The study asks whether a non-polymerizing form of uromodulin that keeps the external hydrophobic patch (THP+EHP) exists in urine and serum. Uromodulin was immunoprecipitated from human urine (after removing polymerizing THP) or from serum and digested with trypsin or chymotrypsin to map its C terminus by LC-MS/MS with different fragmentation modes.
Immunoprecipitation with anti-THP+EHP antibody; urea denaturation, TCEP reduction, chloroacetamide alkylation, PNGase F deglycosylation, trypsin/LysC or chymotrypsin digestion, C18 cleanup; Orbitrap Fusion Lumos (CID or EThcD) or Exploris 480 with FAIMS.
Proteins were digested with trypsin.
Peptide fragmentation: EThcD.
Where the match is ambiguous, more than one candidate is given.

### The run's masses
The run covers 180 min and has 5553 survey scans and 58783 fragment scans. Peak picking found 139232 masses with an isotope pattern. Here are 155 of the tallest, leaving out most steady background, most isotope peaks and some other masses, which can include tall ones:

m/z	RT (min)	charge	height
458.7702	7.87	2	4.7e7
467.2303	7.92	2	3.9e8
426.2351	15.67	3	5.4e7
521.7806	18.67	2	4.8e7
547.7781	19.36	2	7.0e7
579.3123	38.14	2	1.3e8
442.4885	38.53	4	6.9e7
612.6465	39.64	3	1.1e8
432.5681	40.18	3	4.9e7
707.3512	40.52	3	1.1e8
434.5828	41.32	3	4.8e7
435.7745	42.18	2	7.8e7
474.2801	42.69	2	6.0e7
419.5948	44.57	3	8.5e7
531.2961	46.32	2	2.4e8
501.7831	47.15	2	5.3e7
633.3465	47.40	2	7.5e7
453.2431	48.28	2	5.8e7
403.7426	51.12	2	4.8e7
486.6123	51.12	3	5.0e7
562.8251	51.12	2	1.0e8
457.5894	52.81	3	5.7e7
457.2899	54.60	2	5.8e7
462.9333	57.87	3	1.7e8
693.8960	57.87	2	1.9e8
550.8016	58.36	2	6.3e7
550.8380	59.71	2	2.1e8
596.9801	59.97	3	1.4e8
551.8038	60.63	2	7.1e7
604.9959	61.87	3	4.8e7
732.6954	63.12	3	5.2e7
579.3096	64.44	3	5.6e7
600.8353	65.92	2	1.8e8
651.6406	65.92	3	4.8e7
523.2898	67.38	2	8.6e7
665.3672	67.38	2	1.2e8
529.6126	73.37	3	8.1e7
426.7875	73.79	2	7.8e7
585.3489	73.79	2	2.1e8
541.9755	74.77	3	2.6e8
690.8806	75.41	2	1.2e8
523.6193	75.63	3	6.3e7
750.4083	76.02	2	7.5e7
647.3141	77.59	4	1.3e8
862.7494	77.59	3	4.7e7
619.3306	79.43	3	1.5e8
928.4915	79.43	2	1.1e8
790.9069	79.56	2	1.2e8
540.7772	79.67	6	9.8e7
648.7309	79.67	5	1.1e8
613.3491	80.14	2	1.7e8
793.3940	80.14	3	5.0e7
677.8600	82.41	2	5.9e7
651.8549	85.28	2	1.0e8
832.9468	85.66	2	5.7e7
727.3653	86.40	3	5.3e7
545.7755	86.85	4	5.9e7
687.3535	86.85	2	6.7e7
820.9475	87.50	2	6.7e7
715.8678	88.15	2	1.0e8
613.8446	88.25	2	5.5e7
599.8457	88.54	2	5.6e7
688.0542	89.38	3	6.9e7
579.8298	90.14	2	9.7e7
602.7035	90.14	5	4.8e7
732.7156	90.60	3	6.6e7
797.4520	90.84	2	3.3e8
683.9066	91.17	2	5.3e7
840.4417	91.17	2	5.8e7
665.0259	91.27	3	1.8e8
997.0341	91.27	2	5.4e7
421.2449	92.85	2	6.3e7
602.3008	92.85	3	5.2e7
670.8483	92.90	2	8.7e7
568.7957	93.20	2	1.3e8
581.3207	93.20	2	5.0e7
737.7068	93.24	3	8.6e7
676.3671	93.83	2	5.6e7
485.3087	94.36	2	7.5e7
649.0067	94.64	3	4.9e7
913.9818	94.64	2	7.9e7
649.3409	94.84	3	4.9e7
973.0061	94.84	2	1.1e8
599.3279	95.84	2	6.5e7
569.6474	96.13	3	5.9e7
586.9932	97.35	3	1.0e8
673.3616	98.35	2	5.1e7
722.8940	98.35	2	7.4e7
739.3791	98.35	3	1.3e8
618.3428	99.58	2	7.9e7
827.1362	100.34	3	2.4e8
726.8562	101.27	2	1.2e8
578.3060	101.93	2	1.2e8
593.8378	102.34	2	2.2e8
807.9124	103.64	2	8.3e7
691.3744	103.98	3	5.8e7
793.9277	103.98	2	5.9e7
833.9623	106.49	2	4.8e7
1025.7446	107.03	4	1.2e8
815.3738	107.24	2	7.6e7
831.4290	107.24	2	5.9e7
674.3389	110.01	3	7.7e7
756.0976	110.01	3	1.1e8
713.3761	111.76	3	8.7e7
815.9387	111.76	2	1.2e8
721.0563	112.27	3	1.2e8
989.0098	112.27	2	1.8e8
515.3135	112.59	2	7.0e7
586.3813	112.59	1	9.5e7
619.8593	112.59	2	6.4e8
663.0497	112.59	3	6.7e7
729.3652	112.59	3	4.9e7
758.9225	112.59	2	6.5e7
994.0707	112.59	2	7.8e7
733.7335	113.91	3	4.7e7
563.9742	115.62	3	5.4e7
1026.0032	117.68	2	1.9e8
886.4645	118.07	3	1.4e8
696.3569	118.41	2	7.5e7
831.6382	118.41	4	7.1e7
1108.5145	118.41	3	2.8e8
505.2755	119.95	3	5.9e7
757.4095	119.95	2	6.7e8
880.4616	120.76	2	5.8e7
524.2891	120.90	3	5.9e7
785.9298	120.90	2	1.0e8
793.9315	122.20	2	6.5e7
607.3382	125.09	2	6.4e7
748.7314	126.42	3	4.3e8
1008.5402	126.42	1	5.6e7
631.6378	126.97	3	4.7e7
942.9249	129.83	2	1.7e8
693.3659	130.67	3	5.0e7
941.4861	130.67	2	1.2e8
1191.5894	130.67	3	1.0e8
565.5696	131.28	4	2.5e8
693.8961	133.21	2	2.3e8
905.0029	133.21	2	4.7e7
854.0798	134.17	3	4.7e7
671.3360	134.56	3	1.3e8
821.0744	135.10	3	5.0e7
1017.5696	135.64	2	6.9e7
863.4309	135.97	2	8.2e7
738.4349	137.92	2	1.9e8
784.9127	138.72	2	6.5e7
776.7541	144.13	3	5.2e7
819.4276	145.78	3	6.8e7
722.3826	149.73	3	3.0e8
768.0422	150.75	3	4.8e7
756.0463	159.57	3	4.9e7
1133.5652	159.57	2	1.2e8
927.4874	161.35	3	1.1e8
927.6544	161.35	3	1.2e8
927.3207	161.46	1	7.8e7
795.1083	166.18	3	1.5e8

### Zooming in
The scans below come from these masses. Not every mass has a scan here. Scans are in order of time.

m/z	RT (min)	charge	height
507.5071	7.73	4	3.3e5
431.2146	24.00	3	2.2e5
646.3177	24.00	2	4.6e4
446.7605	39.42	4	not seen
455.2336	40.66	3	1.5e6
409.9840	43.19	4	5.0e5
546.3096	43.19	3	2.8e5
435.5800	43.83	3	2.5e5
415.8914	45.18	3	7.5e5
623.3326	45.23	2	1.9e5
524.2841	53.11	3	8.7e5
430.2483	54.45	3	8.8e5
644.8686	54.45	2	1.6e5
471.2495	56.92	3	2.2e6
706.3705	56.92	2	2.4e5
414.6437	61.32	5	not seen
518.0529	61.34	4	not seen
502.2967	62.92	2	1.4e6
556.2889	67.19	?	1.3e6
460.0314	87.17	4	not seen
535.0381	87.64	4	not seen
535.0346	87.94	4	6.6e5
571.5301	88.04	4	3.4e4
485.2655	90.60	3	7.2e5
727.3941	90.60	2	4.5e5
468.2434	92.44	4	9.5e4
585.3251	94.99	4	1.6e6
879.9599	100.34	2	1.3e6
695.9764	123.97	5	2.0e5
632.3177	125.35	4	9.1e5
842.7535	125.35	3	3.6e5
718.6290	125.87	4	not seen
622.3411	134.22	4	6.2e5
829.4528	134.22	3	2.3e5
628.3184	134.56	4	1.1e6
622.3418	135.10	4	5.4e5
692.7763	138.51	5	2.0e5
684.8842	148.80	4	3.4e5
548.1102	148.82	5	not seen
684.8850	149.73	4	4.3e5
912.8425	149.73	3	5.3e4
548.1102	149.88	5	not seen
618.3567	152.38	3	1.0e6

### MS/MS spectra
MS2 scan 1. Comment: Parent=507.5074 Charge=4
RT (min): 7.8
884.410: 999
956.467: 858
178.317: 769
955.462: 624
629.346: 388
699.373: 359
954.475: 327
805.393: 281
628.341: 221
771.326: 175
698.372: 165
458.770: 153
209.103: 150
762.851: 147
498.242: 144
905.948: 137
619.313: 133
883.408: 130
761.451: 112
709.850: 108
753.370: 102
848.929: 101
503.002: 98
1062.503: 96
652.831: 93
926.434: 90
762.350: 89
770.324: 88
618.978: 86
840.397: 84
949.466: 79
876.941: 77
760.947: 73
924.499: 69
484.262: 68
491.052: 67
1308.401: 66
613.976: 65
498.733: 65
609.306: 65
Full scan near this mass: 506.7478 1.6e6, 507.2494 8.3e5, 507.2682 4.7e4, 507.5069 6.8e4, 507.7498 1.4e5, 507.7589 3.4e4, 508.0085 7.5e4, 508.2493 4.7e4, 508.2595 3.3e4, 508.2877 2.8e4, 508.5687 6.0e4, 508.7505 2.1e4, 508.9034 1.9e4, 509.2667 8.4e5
Assigned peaks:
618.978 y16+++
484.262 z8++
652.831 z11++ +HAE
709.850 z12++ +N
753.370 z13++ +S
609.306 c11++
848.929 c15++
905.948 c16++ +N
949.466 c17++ +S
954.475 y17-H2O++
503.002 precursor-H2O++++
619.313 y16+++ isotope
Shortlist:
#1 TASVFSNHAERDKHVNSK (confidence 0.99)

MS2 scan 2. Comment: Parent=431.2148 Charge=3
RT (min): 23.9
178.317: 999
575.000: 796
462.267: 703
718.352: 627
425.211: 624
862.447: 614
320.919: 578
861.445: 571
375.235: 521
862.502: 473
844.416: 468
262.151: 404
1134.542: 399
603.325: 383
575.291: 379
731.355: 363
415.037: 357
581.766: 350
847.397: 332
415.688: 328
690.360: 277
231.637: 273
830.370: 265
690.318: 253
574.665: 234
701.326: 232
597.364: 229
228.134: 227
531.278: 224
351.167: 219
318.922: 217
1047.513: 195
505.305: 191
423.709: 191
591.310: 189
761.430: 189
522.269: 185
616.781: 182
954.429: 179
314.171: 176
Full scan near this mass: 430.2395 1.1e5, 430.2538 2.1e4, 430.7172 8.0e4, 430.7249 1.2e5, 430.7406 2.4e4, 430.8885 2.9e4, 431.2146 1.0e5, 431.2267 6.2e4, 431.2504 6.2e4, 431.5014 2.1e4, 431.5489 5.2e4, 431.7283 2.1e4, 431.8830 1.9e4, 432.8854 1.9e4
Assigned peaks:
262.151 y2 +SR
375.235 y3 +I
462.267 y4 +S
231.637 y4++
591.310 y5 +E
575.291 z5
690.318 z6 +D
954.429 z8 +TY
581.766 z10++ +HA
701.326 b6
351.167 b6++
830.370 b7 +E
415.688 b7++
603.325 c5
718.352 c6 +D
847.397 c7 +E
1047.513 c9 +SI
1134.542 c10 +S
425.211 precursor-H2O+++
Shortlist:
#1 LHATYDESISR (confidence 0.99)

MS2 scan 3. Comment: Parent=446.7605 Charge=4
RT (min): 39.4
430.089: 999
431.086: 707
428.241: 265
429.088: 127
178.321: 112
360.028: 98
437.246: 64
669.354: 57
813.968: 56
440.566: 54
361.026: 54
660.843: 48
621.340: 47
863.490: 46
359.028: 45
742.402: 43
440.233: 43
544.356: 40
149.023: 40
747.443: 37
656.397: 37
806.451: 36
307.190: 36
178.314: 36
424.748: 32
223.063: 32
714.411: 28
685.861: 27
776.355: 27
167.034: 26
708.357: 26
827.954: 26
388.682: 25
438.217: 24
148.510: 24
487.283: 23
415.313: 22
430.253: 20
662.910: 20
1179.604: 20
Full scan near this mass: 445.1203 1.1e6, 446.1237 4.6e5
Assigned peaks:
621.340 z12++
685.861 z13++ +E
742.402 z14++ +L
806.451 z15++ +K
415.313 c3 +RKL
544.356 c4 +E
487.283 c9++
656.397 c12++ +KPI
813.968 c15++ +DTV
Shortlist:
#1 RKLEGPAGFKPIDTVR (confidence 0.90)

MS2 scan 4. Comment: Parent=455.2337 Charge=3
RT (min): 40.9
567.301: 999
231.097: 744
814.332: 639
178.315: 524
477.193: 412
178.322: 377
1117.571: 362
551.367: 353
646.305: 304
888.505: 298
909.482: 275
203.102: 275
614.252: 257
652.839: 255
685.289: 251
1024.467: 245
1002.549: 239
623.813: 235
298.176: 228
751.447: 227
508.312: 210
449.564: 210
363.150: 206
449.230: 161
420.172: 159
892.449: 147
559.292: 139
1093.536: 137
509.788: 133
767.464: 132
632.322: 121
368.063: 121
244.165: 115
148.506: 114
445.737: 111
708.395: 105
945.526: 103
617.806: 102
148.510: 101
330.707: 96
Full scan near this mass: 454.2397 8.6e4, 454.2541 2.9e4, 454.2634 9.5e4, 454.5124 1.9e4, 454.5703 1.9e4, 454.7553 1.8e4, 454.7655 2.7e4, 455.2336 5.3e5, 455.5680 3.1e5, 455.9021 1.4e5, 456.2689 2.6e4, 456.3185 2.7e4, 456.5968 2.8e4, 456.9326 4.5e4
Assigned peaks:
244.165 y2 +PK
767.464 y7
509.788 y10++ +GGH
567.301 y11++ +D
551.367 z5
751.447 z7 +AE
888.505 z8 +H
945.526 z9 +G
1002.549 z10 +G
1117.571 z11 +D
559.292 z11++
623.813 z12++ +E
231.097 b2 +TE
363.150 c3 +TED
420.172 c4 +G
477.193 c5 +G
614.252 c6 +H
685.289 c7 +A
814.332 c8 +E
1024.467 c10 +LP
617.806 c12++ +LP
203.102 a2
449.230 precursor-H2O+++
449.564 precursor-H2O+++ isotope
Shortlist:
#1 TEDGGHAELPLPK (confidence 0.99)

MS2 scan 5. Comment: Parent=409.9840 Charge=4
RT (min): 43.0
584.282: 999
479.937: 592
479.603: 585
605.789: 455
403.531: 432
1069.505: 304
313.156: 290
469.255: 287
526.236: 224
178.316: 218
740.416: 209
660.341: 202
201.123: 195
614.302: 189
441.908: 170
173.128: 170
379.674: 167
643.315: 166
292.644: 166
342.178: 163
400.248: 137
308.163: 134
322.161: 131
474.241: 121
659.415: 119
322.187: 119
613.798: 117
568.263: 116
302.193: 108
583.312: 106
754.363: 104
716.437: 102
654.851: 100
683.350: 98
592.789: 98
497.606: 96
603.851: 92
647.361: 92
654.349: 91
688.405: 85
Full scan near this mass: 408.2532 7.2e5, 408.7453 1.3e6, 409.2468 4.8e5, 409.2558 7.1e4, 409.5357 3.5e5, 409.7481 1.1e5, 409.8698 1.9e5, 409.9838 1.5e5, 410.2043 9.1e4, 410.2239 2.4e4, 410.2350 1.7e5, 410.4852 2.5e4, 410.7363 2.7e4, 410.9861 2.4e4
Assigned peaks:
441.908 y12+++
479.603 y13+++ +I
583.312 z10++
654.349 z12++ +AA
201.123 b2 +SL
603.851 c11++
647.361 c12++ +S
740.416 c14++ +SV
173.128 a2
479.937 y13+++ isotope
654.851 z12++ isotope
Shortlist:
#1 SLIAAELTRPHSSVR (confidence 0.90)

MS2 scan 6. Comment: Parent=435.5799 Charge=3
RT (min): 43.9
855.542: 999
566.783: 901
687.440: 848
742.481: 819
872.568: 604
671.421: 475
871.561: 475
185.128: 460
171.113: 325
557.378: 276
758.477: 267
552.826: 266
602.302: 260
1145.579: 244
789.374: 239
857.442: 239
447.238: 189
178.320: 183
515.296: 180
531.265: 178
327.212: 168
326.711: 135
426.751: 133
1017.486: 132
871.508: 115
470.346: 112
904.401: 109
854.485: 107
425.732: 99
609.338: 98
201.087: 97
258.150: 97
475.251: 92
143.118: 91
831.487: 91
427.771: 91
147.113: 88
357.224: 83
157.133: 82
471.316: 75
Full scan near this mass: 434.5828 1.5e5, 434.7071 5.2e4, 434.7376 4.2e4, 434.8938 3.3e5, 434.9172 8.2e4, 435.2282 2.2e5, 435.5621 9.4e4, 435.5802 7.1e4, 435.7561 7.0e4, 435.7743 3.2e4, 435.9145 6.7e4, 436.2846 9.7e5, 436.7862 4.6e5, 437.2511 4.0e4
Assigned peaks:
147.113 y1 +K
552.826 y10++
831.487 z7
609.338 z11++
201.087 b2 +AE
475.251 c5
602.302 c6-H
Shortlist:
#1 AELGSQLAM[Oxidation]LKK (confidence 0.90)

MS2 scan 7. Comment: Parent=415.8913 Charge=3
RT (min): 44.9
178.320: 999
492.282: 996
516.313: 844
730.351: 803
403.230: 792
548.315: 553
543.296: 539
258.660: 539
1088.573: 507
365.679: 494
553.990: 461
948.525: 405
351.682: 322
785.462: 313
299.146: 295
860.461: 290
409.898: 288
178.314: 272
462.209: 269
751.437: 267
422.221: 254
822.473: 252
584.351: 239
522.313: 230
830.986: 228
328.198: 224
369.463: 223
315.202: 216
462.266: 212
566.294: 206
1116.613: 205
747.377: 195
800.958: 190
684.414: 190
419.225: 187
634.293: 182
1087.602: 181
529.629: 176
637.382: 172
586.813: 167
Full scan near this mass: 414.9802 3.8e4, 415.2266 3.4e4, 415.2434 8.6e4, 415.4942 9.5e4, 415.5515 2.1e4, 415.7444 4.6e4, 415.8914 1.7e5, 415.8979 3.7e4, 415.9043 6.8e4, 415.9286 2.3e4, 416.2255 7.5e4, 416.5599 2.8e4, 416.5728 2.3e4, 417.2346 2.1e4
Assigned peaks:
403.230 y3 +EVR
516.313 y4 +I
258.660 y4++
315.202 y5++ +L
684.414 z6
785.462 z7 +T
948.525 z8 +Y
543.296 z9++ +H
586.813 z10++ +S
730.351 b7
365.679 b7++
422.221 b8++ +I
299.146 c3 +GSH
462.209 c4 +Y
634.293 c6 +TA
747.377 c7 +L
860.461 c8 +I
1088.573 c10 +EV
Shortlist:
#1 GSHYTALIEVR (confidence 0.99)

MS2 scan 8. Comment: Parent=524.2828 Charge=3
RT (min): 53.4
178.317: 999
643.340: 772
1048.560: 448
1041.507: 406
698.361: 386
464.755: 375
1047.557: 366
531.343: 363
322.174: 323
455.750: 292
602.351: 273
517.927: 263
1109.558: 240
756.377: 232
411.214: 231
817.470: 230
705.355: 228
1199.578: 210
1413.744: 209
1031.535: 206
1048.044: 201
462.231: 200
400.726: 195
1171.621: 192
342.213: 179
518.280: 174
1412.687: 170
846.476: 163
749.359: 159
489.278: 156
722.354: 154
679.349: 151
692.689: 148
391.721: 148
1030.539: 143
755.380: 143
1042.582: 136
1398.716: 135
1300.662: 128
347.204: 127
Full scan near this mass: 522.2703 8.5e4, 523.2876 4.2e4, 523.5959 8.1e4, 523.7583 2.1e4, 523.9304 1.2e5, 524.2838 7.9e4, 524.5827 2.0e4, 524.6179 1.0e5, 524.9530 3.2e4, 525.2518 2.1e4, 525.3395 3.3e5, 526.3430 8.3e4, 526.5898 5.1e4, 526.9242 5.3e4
Assigned peaks:
643.340 y5
322.174 y5++
755.380 z6
1041.507 z9 +NAT
1398.716 z12 +MLI
400.726 b7++
464.755 b8++ +Q
531.343 c4
817.470 c7 +NAT
1042.582 c9 +QP
1171.621 c10 +E
1300.662 c11 +E
1413.744 c12 +L
391.721 b7-H2O++
455.750 b8-H2O++
518.280 precursor-H2O+++
Shortlist:
#1 RMLINATQPEELR (confidence 0.99)

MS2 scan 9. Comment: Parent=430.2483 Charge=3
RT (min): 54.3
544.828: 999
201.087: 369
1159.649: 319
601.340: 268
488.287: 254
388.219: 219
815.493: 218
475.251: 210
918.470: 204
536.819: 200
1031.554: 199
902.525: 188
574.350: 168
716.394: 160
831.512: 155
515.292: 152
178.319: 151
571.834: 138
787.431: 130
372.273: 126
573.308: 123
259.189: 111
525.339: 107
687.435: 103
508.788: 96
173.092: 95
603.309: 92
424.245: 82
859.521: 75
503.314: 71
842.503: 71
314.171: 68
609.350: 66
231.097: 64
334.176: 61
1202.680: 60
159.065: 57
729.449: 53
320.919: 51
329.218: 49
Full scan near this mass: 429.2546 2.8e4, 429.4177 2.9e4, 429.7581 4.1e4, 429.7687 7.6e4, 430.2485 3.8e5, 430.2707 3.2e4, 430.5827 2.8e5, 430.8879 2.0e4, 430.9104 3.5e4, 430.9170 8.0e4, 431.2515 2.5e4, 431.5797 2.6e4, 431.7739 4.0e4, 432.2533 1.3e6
Relative to scan 6, this peptide measures about 15.99 Da lighter. Recurring here: scan 6's b2 and c5. Moved by the same mass, divided by the ion's charge: that scan's y10++ to 544.828, z7 to 815.493, z11++ to 601.340.
Assigned peaks:
831.512 y7
488.287 y9++ +GS
544.828 y10++ +L
609.350 y11++ +E
259.189 z2 +KK
372.273 z3 +L
503.314 z4 +M
574.350 z5 +A
687.435 z6 +L
815.493 z7 +Q
902.525 z8 +S
536.819 z10++ +LG
601.340 z11++ +E
201.087 b2 +AE
314.171 b3 +L
388.219 c4
475.251 c5 +S
603.309 c6 +Q
716.394 c7 +L
787.431 c8 +A
918.470 c9 +M
1031.554 c10 +L
1159.649 c11 +K
1202.680 z11+H
173.092 a2
424.245 precursor-H2O+++
Shortlist:
#1 AELGSQLAMLKK (confidence 0.99)

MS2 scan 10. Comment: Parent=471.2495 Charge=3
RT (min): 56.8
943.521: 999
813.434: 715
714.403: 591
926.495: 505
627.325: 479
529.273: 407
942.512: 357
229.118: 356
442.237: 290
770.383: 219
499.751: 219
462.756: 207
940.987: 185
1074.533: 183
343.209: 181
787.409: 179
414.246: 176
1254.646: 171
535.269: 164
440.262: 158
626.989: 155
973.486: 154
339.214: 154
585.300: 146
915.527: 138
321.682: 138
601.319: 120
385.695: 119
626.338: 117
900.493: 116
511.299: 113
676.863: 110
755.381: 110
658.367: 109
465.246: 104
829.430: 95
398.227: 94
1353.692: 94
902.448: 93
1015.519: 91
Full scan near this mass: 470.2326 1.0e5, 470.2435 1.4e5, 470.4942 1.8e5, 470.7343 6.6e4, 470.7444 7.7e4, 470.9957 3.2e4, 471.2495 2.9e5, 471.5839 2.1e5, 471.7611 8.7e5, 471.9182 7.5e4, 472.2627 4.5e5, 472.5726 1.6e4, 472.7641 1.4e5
Assigned peaks:
343.209 y3 +PAR
414.246 y4 +A
529.273 y5 +D
321.682 y6++ +L
398.227 z4
626.338 z6 +LD
755.381 z7 +E
902.448 z8 +F
973.486 z9 +A
1074.533 z10 +T
770.383 b7
385.695 b7++
442.237 b8++ +L
499.751 b9++ +D
535.269 b10++ +A
339.214 c3 +ALH
440.262 c4 +T
511.299 c5 +A
658.367 c6 +F
787.409 c7 +E
900.493 c8 +L
1015.519 c9 +D
1254.646 c12 +APA
465.246 precursor-H2O+++
229.118 internal LD
Shortlist:
#1 ALHTAFELDAPAR (confidence 0.99)

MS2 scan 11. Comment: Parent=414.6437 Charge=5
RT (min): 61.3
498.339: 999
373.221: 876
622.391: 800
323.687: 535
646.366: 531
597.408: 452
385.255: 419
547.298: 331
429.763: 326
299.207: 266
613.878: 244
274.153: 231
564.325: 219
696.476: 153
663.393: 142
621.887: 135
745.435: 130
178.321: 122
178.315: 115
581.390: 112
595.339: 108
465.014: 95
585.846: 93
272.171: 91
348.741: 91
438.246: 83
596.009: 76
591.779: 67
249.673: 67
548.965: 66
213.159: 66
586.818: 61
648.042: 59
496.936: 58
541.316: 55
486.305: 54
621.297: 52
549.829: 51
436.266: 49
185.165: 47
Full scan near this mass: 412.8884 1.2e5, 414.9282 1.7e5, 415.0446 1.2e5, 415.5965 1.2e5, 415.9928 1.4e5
Assigned peaks:
438.246 y7++
496.936 y13+++
548.965 y15+++ +GV
586.818 z10++
213.159 b2 +VL
541.316 b11++
549.829 c11++
595.339 c17+++
185.165 a2
Shortlist:
#1 VLLVGVGKDAELGDRPFRK (confidence 0.90)
Likely co-fragmented peptide: HIPAQVVLIPR (3+), giving y2 272.171, y3 385.255, y4 498.339, b5 547.298, y5 597.408, b6 646.366, y6 696.476, b7 745.435

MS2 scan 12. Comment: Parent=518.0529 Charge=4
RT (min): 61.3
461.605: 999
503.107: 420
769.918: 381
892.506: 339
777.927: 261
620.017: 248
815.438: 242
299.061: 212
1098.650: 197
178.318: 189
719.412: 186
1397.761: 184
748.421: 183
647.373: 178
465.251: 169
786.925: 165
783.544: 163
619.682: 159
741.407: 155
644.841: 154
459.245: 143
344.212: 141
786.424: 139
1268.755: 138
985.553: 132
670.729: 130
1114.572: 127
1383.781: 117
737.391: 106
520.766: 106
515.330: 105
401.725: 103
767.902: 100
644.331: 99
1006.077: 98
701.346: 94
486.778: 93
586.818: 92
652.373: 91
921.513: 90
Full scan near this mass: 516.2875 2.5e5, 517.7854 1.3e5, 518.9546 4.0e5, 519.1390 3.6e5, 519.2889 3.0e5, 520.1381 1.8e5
Assigned peaks:
619.682 y17+++
985.553 y18++ +L
344.212 z5++
401.725 z6++ +D
486.778 z8++ +LG
586.818 z10++ +AE
644.331 z11++ +D
786.424 z14++ +VGK
783.544 c8
1098.650 c11 +DAE
1268.755 c13 +LG
1383.781 c14 +D
892.506 c17++ +RPF
647.373 c18+++ +R
620.017 y17+++ isotope
786.925 z14++ isotope
Shortlist:
#1 VLLVGVGKDAELGDRPFRK (confidence 0.99)

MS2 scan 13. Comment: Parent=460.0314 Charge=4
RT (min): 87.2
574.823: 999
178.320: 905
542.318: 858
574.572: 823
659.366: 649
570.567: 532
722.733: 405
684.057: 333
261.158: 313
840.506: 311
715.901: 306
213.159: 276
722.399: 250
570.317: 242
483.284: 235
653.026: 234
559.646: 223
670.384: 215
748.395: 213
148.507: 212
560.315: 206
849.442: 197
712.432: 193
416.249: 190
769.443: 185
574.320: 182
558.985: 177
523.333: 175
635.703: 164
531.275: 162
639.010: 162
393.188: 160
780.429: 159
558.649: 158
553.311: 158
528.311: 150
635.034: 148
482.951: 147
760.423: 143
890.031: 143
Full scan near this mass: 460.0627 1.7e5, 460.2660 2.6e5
Assigned peaks:
542.318 y15+++
840.506 z8
769.443 z14++
213.159 b2 +VL
416.249 c4
531.275 c5 +D
528.311 c10++
670.384 c13++ +GLN
Shortlist:
#1 VLADDRLVVGGLNLVKR (confidence 0.90)

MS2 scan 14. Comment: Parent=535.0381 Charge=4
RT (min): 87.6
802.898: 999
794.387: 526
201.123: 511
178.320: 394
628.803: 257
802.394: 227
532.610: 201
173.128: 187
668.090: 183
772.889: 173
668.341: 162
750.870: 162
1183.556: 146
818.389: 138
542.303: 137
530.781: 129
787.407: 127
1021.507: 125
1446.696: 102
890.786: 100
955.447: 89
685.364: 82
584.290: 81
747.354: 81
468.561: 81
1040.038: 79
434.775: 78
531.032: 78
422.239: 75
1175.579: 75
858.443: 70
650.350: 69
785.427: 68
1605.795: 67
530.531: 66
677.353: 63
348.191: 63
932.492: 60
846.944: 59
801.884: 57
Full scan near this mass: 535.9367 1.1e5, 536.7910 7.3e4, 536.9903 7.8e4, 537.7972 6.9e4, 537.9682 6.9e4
Assigned peaks:
685.364 y12++
532.610 y14+++ +PE
677.353 z12++
846.944 z15++ +LPE
542.303 b5
785.427 c7
932.492 c8 +F
530.531 precursor-H2O++++
530.781 precursor-NH3++++
531.032 precursor-NH3++++ isotope
Shortlist:
#1 RNGTLPEFTPSEVLGHINR (confidence 0.60)

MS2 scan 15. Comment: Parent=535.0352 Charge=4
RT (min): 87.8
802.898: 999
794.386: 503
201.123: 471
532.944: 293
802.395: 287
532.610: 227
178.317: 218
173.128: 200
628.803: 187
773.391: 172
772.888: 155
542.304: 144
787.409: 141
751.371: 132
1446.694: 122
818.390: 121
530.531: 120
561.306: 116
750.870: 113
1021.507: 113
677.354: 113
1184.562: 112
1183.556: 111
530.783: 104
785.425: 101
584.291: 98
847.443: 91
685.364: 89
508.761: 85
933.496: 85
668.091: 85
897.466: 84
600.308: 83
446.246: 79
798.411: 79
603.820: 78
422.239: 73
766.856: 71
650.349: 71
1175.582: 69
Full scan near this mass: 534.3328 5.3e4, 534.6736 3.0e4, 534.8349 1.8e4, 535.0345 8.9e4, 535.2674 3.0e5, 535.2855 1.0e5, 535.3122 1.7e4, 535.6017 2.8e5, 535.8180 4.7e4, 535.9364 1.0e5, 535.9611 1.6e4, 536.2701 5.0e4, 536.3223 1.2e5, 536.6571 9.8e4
Assigned peaks:
561.306 y10++
685.364 y12++ +FT
798.411 y14++ +PE
532.610 y14+++
603.820 z11++
677.354 z12++ +F
897.466 z16++
542.304 b5
508.761 b9++
446.246 c4
785.425 c7 +LPE
933.496 c17++
751.371 b7-NH3
530.531 precursor-H2O++++
530.783 precursor-H2O++++ isotope
532.944 y14+++ isotope
Shortlist:
#1 RNGTLPEFTPSEVLGHINR (confidence 0.90)

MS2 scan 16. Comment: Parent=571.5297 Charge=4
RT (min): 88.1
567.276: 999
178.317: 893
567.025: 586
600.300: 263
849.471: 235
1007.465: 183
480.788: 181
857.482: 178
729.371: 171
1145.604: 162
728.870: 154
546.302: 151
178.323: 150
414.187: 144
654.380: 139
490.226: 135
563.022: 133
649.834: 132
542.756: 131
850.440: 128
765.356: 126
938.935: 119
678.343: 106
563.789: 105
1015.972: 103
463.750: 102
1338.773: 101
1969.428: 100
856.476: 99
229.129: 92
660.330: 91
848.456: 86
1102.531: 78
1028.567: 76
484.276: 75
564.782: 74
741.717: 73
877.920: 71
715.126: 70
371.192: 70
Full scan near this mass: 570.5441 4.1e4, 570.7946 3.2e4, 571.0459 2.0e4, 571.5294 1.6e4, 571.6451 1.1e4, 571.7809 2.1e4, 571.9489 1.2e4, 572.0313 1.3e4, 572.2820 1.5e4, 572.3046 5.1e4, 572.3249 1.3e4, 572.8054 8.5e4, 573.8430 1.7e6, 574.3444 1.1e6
Assigned peaks:
564.782 y9++
600.300 y10++ +A
649.834 y11++ +V
678.343 y12++ +G
728.870 y13++ +T
877.920 z16++
1015.972 z18++ +FE
414.187 b7++
542.756 b10++ +TGV
567.025 precursor-H2O++++
567.276 precursor-NH3++++
729.371 y13++ isotope
Shortlist:
#1 VHFEDAQTGVASEPWFGHLR (confidence 0.85)

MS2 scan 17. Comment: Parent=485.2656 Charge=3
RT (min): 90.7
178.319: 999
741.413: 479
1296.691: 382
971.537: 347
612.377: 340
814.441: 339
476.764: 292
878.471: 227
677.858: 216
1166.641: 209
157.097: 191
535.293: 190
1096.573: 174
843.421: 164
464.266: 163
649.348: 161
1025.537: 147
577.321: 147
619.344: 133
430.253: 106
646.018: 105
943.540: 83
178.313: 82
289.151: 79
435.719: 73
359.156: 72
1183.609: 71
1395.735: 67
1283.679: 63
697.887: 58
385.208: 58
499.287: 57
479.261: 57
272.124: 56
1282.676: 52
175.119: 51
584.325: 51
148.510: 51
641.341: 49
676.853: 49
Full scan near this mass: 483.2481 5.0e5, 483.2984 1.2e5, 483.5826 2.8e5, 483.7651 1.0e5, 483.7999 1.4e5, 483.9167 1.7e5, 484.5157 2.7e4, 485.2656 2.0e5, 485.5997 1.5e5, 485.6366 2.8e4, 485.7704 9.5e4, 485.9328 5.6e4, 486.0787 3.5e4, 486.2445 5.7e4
Assigned peaks:
175.119 y1 +R
535.293 y9++
649.348 y11++ +DL
677.858 y12++ +G
430.253 z4
577.321 z5 +F
843.421 z7 +EH
1166.641 z10 +LPL
641.341 z11++ +D
157.097 b2 +VG
272.124 b3 +D
385.208 b4 +L
289.151 c3 +VGD
499.287 c5 +LP
612.377 c6 +L
741.413 c7 +E
878.471 c8 +H
1025.537 c9 +F
1096.573 c10 +A
1183.609 c11 +S
1296.691 c12 +L
1282.676 z11+H
479.261 precursor-H2O+++
1283.679 z11+H isotope
Shortlist:
#1 VGDLPLEHFASLR (confidence 0.99)

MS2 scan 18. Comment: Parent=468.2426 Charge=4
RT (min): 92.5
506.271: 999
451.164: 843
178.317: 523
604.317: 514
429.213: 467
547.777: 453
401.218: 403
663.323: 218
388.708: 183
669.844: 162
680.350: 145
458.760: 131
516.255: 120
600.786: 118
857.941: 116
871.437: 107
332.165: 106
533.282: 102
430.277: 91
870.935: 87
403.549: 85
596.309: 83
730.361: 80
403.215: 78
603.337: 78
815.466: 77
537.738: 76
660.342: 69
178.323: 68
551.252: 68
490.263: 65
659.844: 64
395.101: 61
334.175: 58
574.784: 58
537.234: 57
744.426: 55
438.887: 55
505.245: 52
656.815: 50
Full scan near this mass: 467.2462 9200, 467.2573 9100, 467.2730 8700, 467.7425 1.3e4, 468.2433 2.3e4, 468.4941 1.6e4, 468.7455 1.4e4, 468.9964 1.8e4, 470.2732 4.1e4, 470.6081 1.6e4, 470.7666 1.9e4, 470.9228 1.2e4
Assigned peaks:
490.263 y9++
547.777 y10++ +D
604.317 y11++ +L
403.215 y11+++
596.309 z11++
669.844 z12++ +F
516.255 b4
663.323 b5 +F
332.165 b5++
388.708 b6++ +L
533.282 c4
680.350 c5 +F
659.844 c11++
870.935 c15++
403.549 y11+++ isotope
660.342 c11++ isotope
871.437 c15++ isotope
Shortlist:
#1 RFDPFLDALPEDVAHK (confidence 0.90)

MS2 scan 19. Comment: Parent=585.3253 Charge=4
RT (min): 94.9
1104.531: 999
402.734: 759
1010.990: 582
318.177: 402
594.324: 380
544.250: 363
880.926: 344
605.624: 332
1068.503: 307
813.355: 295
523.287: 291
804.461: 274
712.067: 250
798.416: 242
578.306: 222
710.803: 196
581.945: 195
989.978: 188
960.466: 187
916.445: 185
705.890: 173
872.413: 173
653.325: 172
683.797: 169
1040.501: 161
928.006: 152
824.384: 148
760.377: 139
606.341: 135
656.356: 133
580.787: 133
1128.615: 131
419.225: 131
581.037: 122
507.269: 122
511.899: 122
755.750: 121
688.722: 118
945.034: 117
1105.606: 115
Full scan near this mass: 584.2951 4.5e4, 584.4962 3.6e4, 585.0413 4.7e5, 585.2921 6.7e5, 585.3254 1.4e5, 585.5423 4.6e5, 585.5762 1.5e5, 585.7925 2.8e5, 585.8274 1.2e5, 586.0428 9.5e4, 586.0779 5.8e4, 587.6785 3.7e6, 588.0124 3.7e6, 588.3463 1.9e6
Assigned peaks:
712.067 y22+++
606.341 z12++
945.034 z19++
755.750 z23+++
1128.615 c12
928.006 c19++
Shortlist:
#1 GFAGTLASGIVHKGDEVVVLPSGK (confidence 0.60)

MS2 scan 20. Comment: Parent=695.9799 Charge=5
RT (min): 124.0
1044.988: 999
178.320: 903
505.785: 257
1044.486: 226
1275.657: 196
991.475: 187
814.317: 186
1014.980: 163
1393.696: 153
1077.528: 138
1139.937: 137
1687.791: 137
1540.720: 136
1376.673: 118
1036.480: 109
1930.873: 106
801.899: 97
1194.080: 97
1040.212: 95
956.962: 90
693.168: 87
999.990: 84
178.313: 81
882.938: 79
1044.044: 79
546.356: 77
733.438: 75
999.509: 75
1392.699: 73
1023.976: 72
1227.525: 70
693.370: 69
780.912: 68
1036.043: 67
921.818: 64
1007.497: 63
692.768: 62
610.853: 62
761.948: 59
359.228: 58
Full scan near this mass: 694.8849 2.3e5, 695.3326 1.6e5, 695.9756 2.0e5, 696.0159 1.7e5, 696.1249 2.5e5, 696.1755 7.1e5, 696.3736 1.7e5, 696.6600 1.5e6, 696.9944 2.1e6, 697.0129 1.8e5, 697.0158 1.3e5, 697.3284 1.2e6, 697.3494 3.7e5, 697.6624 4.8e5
Assigned peaks:
1376.673 z24++
1040.212 z27+++ +RPI
359.228 c3 +LID
546.356 c9++
Shortlist:
#1 LIDRPIRPLFPEGFM[Oxidation]NEVQVVC[Carbamidomethyl]TVVSTSKK (confidence 0.60)

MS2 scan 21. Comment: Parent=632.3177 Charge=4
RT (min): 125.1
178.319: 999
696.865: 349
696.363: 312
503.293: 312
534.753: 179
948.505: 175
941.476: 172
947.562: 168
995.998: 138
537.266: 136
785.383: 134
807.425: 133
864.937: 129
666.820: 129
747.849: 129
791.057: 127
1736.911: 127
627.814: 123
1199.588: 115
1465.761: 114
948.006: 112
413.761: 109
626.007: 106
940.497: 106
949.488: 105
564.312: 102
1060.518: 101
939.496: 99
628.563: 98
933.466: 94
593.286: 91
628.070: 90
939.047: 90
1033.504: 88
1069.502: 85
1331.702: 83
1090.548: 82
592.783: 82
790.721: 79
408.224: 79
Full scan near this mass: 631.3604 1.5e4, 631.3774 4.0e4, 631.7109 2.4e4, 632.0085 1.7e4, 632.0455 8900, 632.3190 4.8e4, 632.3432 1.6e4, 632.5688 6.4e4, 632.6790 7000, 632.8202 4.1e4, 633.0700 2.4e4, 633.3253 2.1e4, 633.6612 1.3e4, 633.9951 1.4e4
Assigned peaks:
790.721 y20+++
592.783 z10++
747.849 z12++ +YF
995.998 z17++
1060.518 z18++ +E
785.383 z20+++ +SF
408.224 c4
537.266 c5 +E
807.425 c14++
864.937 c15++ +D
933.466 c16++ +H
1033.504 c18++ +AE
1069.502 y9-NH3
627.814 precursor-H2O++++
593.286 z10++ isotope
628.070 precursor-H2O++++ isotope
791.057 y20+++ isotope
Shortlist:
#1 VGSFEQALIAYFNRDHAELM[Oxidation]AK (confidence 0.90)

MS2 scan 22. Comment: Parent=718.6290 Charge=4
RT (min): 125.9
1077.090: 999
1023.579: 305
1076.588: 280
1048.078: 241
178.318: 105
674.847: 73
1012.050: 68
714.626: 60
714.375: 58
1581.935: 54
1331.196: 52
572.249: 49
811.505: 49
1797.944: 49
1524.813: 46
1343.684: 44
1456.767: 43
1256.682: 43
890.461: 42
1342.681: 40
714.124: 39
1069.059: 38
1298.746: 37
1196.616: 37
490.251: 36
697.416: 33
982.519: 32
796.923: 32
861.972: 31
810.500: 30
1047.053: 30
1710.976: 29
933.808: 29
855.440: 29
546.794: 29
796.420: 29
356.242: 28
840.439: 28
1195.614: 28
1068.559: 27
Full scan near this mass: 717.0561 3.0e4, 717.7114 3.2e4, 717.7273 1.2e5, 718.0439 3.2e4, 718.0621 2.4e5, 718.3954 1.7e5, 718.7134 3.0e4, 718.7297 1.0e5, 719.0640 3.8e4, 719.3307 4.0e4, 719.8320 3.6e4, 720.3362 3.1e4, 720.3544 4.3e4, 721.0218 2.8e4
Assigned peaks:
796.420 y15++
890.461 y17++ +TS
982.519 y19++ +AL
674.847 z12++
1331.196 z26++
490.251 b10++
546.794 b11++ +L
1524.813 c16
1256.682 c25++
714.124 precursor-H2O++++
714.375 precursor-NH3++++
714.626 precursor-NH3++++ isotope
796.923 y15++ isotope
Shortlist:
#1 HGALLNSSQALTSGLGLALQTADFKDDK (confidence 0.90)

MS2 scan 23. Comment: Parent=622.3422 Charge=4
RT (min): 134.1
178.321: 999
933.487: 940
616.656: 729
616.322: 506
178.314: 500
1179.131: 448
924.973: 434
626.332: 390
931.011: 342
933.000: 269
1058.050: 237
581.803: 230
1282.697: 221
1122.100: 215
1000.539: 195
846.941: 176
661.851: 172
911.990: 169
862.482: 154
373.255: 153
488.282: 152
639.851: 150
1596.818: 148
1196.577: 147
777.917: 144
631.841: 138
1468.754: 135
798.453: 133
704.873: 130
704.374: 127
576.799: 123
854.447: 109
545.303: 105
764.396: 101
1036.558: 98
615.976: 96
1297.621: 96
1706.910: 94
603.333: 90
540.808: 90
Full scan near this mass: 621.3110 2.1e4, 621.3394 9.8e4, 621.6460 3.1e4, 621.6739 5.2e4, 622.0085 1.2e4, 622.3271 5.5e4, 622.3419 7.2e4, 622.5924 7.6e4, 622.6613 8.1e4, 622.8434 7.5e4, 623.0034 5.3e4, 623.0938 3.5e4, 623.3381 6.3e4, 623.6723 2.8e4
Assigned peaks:
639.851 y11++
704.374 y12++ +E
764.396 z6
603.333 z10++
631.841 z11++ +G
1000.539 z18++
1058.050 z19++ +D
1122.100 z20++ +K
373.255 c3 +LNK
488.282 c4 +D
1282.697 c12
798.453 c15++ +LIS
862.482 c16++ +Q
931.011 c17++ +H
1036.558 c19++ +NP
1179.131 c21++ +WV
626.332 y5-NH3
704.873 y12++ isotope
Shortlist:
#1 LNKDVPIADIEGLISQHNPWVK (confidence 0.99)

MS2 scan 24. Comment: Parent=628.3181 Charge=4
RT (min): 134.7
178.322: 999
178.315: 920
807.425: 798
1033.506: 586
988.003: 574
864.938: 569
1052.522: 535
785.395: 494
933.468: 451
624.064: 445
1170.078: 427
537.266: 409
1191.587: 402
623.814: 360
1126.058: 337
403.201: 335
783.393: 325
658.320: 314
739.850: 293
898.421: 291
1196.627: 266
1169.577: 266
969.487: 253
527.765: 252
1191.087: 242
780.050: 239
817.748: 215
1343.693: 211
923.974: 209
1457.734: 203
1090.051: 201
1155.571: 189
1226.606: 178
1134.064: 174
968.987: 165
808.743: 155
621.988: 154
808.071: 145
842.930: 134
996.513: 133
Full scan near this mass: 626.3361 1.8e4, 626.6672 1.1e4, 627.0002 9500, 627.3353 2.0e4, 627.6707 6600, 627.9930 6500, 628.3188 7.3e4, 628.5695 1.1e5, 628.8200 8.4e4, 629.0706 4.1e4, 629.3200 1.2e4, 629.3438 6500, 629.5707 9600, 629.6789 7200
Against scan 21, this peptide measures about 16.00 Da lighter. The peaks in common include scan 21's c5, c14++, c15++, c16++ and c18++. Moved by the same mass, divided by the ion's charge: that scan's y20+++ to 785.395, z12++ to 739.850, z17++ to 988.003, z18++ to 1052.522, z20+++ to 780.050.
Assigned peaks:
1134.064 y19++
785.395 y20+++ +S
783.393 z7
898.421 z8 +D
527.765 z9++ +R
658.320 z11++ +FN
739.850 z12++ +Y
923.974 z16++
988.003 z17++ +Q
1052.522 z18++ +E
1126.058 z19++ +F
1169.577 z20++ +S
780.050 z20+++
537.266 c5
1196.627 c11
1343.693 c12 +F
1457.734 c13 +N
807.425 c14++ +R
864.938 c15++ +D
933.468 c16++ +H
968.987 c17++ +A
1033.506 c18++ +E
1090.051 c19++ +L
1155.571 c20++ +M
1191.087 c21++ +A
623.814 precursor-H2O++++
624.064 precursor-NH3++++
969.487 c17++ isotope
1170.078 z20++ isotope
1191.587 c21++ isotope
Shortlist:
#1 VGSFEQALIAYFNRDHAELMAK (confidence 0.99)

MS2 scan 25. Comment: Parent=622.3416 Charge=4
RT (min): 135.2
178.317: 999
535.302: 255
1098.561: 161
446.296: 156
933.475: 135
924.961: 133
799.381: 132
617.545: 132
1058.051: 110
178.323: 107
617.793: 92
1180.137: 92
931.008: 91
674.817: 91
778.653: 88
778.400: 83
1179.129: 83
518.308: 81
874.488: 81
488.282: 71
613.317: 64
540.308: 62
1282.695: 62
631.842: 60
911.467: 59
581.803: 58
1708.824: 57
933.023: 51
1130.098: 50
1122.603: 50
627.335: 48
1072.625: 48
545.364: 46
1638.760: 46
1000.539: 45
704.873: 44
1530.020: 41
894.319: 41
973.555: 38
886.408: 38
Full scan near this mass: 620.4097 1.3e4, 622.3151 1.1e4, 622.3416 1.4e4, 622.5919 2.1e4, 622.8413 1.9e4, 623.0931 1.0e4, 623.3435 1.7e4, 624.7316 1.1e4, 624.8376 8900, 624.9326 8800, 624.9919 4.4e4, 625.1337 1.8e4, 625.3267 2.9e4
The same precursor as scan 23. The peaks in common include scan 23's c4, c12, c17++, c21++, z11++, z18++ and z19++.
Assigned peaks:
1130.098 y20++
627.335 z5
631.842 z11++
1000.539 z18++
1058.051 z19++ +D
540.308 b10++
488.282 c4
1282.695 c12
931.008 c17++
1179.129 c21++
Shortlist:
#1 LNKDVPIADIEGLISQHNPWVK (confidence 0.90)

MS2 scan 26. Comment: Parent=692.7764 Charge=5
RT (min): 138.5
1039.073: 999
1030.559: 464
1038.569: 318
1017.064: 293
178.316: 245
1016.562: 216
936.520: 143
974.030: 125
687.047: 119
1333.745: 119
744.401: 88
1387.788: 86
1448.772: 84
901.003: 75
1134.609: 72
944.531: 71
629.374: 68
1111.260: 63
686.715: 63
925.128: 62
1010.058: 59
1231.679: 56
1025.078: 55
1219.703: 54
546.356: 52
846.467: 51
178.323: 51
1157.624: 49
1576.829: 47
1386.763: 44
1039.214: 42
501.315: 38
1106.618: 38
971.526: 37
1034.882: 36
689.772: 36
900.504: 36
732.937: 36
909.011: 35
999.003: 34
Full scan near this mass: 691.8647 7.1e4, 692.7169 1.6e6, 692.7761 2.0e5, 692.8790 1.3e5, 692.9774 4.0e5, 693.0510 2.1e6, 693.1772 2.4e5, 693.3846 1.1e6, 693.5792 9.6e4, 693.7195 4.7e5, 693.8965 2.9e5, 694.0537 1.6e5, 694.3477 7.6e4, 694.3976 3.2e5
Assigned peaks:
999.003 z18++
1034.882 z27+++
546.356 c9++
732.937 c12++ +FPE
900.504 c15++ +GFM
1039.214 c27+++
901.003 c15++ isotope
Shortlist:
#1 LIDRPIRPLFPEGFMNEVQVVC[Carbamidomethyl]TVVSTSKK (confidence 0.60)

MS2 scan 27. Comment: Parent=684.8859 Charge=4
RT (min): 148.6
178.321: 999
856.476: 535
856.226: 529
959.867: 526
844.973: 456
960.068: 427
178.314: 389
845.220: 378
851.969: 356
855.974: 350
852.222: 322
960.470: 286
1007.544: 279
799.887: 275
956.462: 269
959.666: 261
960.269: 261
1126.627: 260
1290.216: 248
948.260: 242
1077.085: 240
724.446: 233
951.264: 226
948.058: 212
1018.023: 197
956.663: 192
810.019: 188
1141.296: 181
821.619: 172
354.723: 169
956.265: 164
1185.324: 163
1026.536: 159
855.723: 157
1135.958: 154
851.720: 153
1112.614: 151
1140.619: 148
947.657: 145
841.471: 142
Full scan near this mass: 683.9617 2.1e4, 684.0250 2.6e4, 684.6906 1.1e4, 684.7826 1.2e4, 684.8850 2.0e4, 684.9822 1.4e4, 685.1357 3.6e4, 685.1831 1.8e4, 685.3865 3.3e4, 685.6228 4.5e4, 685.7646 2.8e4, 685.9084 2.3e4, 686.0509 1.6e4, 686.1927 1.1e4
Assigned peaks:
1007.544 z18++
724.446 c7
1077.085 c20++
1112.614 c21++ +A
1290.216 c24++ +LLE
Shortlist:
#1 IGIASKHDVETLSAKLEELTALLER (confidence 0.60)

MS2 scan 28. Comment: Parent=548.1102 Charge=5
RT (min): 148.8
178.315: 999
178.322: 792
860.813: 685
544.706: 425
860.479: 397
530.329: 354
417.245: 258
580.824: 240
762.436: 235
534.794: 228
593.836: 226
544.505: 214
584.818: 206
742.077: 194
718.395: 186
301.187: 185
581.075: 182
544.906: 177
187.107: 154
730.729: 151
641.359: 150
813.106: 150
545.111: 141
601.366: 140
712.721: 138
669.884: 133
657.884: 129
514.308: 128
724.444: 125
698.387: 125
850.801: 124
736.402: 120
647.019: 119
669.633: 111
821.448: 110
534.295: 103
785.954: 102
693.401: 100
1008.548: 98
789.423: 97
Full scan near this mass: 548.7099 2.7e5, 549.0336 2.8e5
Assigned peaks:
417.245 y3 +LER
530.329 y4 +L
601.366 y5 +A
301.187 y5++
593.836 y10++
657.884 y11++ +K
693.401 y12++ +A
514.308 z4
789.423 z21+++
813.106 z22+++ +A
850.801 z23+++ +I
712.721 b20+++
736.402 b21+++ +A
724.444 c7
534.295 c10++ +DVE
584.818 c11++ +T
641.359 c12++ +L
647.019 c18+++
718.395 c20+++ +LT
742.077 c21+++ +A
860.479 c24+++ +LLE
544.505 precursor-H2O^5
544.706 precursor-NH3^5
544.906 precursor-NH3^5 isotope
545.111 precursor-NH3^5 2nd isotope
860.813 c24+++ isotope
Shortlist:
#1 IGIASKHDVETLSAKLEELTALLER (confidence 0.99)

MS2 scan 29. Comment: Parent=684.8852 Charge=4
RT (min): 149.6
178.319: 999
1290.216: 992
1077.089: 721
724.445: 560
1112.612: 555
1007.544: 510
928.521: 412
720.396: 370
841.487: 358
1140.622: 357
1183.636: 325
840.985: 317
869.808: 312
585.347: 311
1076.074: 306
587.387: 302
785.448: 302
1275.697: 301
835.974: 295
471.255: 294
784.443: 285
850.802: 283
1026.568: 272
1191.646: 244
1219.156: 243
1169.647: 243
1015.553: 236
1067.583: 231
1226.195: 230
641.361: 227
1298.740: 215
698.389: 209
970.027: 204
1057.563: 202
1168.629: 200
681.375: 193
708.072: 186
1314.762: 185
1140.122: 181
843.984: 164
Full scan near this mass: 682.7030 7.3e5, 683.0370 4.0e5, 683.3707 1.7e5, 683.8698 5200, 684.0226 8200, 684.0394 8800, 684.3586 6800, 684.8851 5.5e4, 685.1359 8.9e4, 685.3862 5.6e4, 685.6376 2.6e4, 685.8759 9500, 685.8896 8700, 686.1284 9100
The same neutral mass as scan 28, in a different charge state. Shared peaks include that scan's c7, c12++ and z23+++.
Assigned peaks:
1314.762 y11
843.984 y15++
1015.553 y18++ +DVE
1191.646 y21++ +SKH
585.347 z5
928.521 z8 +ELT
1057.563 z9 +E
1298.740 z11 +KL
785.448 z14++ +LSA
835.974 z15++ +T
1007.544 z18++ +DVE
1076.074 z19++ +H
1140.122 z20++ +K
1183.636 z21++ +S
1219.156 z22++ +A
1275.697 z23++ +I
850.802 z23+++
869.808 z24+++ +G
587.387 c6
724.445 c7 +H
1067.583 c10 +DVE
1168.629 c11 +T
641.361 c12++ +L
720.396 c14++ +SA
784.443 c15++ +K
840.985 c16++ +L
970.027 c18++ +EE
1026.568 c19++ +L
1077.089 c20++ +T
1112.612 c21++ +A
1290.216 c24++ +LLE
1169.647 y10-NH3
841.487 c16++ isotope
1140.622 z20++ isotope
Shortlist:
#1 IGIASKHDVETLSAKLEELTALLER (confidence 0.99)

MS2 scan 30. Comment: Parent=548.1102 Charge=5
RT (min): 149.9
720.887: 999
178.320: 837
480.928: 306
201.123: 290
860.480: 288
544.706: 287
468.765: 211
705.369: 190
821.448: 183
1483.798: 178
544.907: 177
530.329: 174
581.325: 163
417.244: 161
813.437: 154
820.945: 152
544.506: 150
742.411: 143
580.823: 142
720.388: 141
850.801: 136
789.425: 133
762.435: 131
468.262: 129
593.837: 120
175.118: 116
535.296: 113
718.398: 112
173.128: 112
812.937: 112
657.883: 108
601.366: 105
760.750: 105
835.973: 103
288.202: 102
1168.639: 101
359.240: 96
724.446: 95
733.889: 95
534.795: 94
Same precursor as scan 28. Recurring here: scan 28's c24+++, y3, y4, y5, y10++, y11++, z21+++ and z23+++.
Assigned peaks:
175.118 y1 +R
417.244 y3 +LE
530.329 y4 +L
601.366 y5 +A
593.837 y10++
657.883 y11++ +K
835.973 z15++
789.425 z21+++
850.801 z23+++ +IA
724.446 c7
1168.639 c11
718.398 c20+++
860.480 c24+++
544.506 precursor-H2O^5
544.706 precursor-NH3^5
544.907 precursor-NH3^5 isotope
Shortlist:
#1 IGIASKHDVETLSAKLEELTALLER (confidence 0.90)

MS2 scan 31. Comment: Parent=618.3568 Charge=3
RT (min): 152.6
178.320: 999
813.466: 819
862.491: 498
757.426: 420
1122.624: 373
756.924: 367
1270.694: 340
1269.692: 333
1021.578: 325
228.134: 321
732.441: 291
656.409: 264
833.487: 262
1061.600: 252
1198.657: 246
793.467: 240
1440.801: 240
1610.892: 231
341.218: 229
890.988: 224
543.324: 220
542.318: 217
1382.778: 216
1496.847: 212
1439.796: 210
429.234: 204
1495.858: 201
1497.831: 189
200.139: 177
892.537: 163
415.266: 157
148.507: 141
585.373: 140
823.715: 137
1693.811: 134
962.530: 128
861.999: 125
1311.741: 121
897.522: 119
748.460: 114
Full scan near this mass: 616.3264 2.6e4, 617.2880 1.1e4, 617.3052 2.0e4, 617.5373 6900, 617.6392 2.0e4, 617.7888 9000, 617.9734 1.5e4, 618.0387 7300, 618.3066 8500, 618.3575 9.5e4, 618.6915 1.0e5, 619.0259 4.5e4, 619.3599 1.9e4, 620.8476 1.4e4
Assigned peaks:
748.460 y6
756.924 y13++
813.466 y14++ +L
585.373 z5
732.441 z6 +F
833.487 z7 +T
962.530 z8 +E
1061.600 z9 +V
1198.657 z10 +H
1311.741 z11 +L
1439.796 z12 +Q
861.999 z15++ +LLG
228.134 b2 +NL
341.218 b3 +L
415.266 c4
543.324 c5 +Q
656.409 c6 +L
793.467 c7 +H
892.537 c8 +V
1021.578 c9 +E
1122.624 c10 +T
1269.692 c11 +F
1382.778 c12 +L
1495.858 c13 +L
1610.892 c14 +D
862.491 c15++ +L
1440.801 z12+H
1497.831 z13+H
542.318 c5-H
200.139 a2
757.426 y13++ isotope
1270.694 c11 isotope
Shortlist:
#1 NLLGQLHVETFLLDLK (confidence 0.99)

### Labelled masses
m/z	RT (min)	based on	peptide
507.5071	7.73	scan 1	TASVFSNHAERDKHVNSK
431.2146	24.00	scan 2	LHATYDESISR
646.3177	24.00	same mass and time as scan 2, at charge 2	LHATYDESISR
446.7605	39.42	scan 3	RKLEGPAGFKPIDTVR
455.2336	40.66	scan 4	TEDGGHAELPLPK
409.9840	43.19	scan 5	SLIAAELTRPHSSVR
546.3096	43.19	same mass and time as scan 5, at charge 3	SLIAAELTRPHSSVR
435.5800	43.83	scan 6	AELGSQLAM[Oxidation]LKK
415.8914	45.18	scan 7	GSHYTALIEVR
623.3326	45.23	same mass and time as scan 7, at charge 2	GSHYTALIEVR
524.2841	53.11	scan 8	RMLINATQPEELR
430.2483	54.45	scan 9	AELGSQLAMLKK
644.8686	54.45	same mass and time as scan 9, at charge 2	AELGSQLAMLKK
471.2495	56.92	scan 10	ALHTAFELDAPAR
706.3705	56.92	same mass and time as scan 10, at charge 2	ALHTAFELDAPAR
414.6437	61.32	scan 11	VLLVGVGKDAELGDRPFRK
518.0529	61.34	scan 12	VLLVGVGKDAELGDRPFRK
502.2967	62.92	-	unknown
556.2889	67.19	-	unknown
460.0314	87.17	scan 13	VLADDRLVVGGLNLVKR
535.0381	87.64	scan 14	RNGTLPEFTPSEVLGHINR (uncertain)
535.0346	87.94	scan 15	RNGTLPEFTPSEVLGHINR
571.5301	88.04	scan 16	VHFEDAQTGVASEPWFGHLR
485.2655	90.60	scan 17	VGDLPLEHFASLR
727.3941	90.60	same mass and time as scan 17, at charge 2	VGDLPLEHFASLR
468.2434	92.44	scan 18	RFDPFLDALPEDVAHK
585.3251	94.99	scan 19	GFAGTLASGIVHKGDEVVVLPSGK (uncertain)
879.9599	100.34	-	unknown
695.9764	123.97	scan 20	LIDRPIRPLFPEGFM[Oxidation]NEVQVVC[Carbamidomethyl]TVVSTSKK (uncertain)
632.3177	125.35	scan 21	VGSFEQALIAYFNRDHAELM[Oxidation]AK
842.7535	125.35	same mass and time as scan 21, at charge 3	VGSFEQALIAYFNRDHAELM[Oxidation]AK
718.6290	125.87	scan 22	HGALLNSSQALTSGLGLALQTADFKDDK
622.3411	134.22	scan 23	LNKDVPIADIEGLISQHNPWVK
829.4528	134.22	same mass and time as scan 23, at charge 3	LNKDVPIADIEGLISQHNPWVK
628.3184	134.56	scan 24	VGSFEQALIAYFNRDHAELMAK
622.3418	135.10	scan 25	LNKDVPIADIEGLISQHNPWVK
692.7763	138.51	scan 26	LIDRPIRPLFPEGFMNEVQVVC[Carbamidomethyl]TVVSTSKK (uncertain)
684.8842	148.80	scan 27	IGIASKHDVETLSAKLEELTALLER (uncertain)
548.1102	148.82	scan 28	IGIASKHDVETLSAKLEELTALLER
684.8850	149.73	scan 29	IGIASKHDVETLSAKLEELTALLER
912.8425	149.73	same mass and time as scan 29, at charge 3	IGIASKHDVETLSAKLEELTALLER
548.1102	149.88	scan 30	IGIASKHDVETLSAKLEELTALLER
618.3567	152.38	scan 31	NLLGQLHVETFLLDLK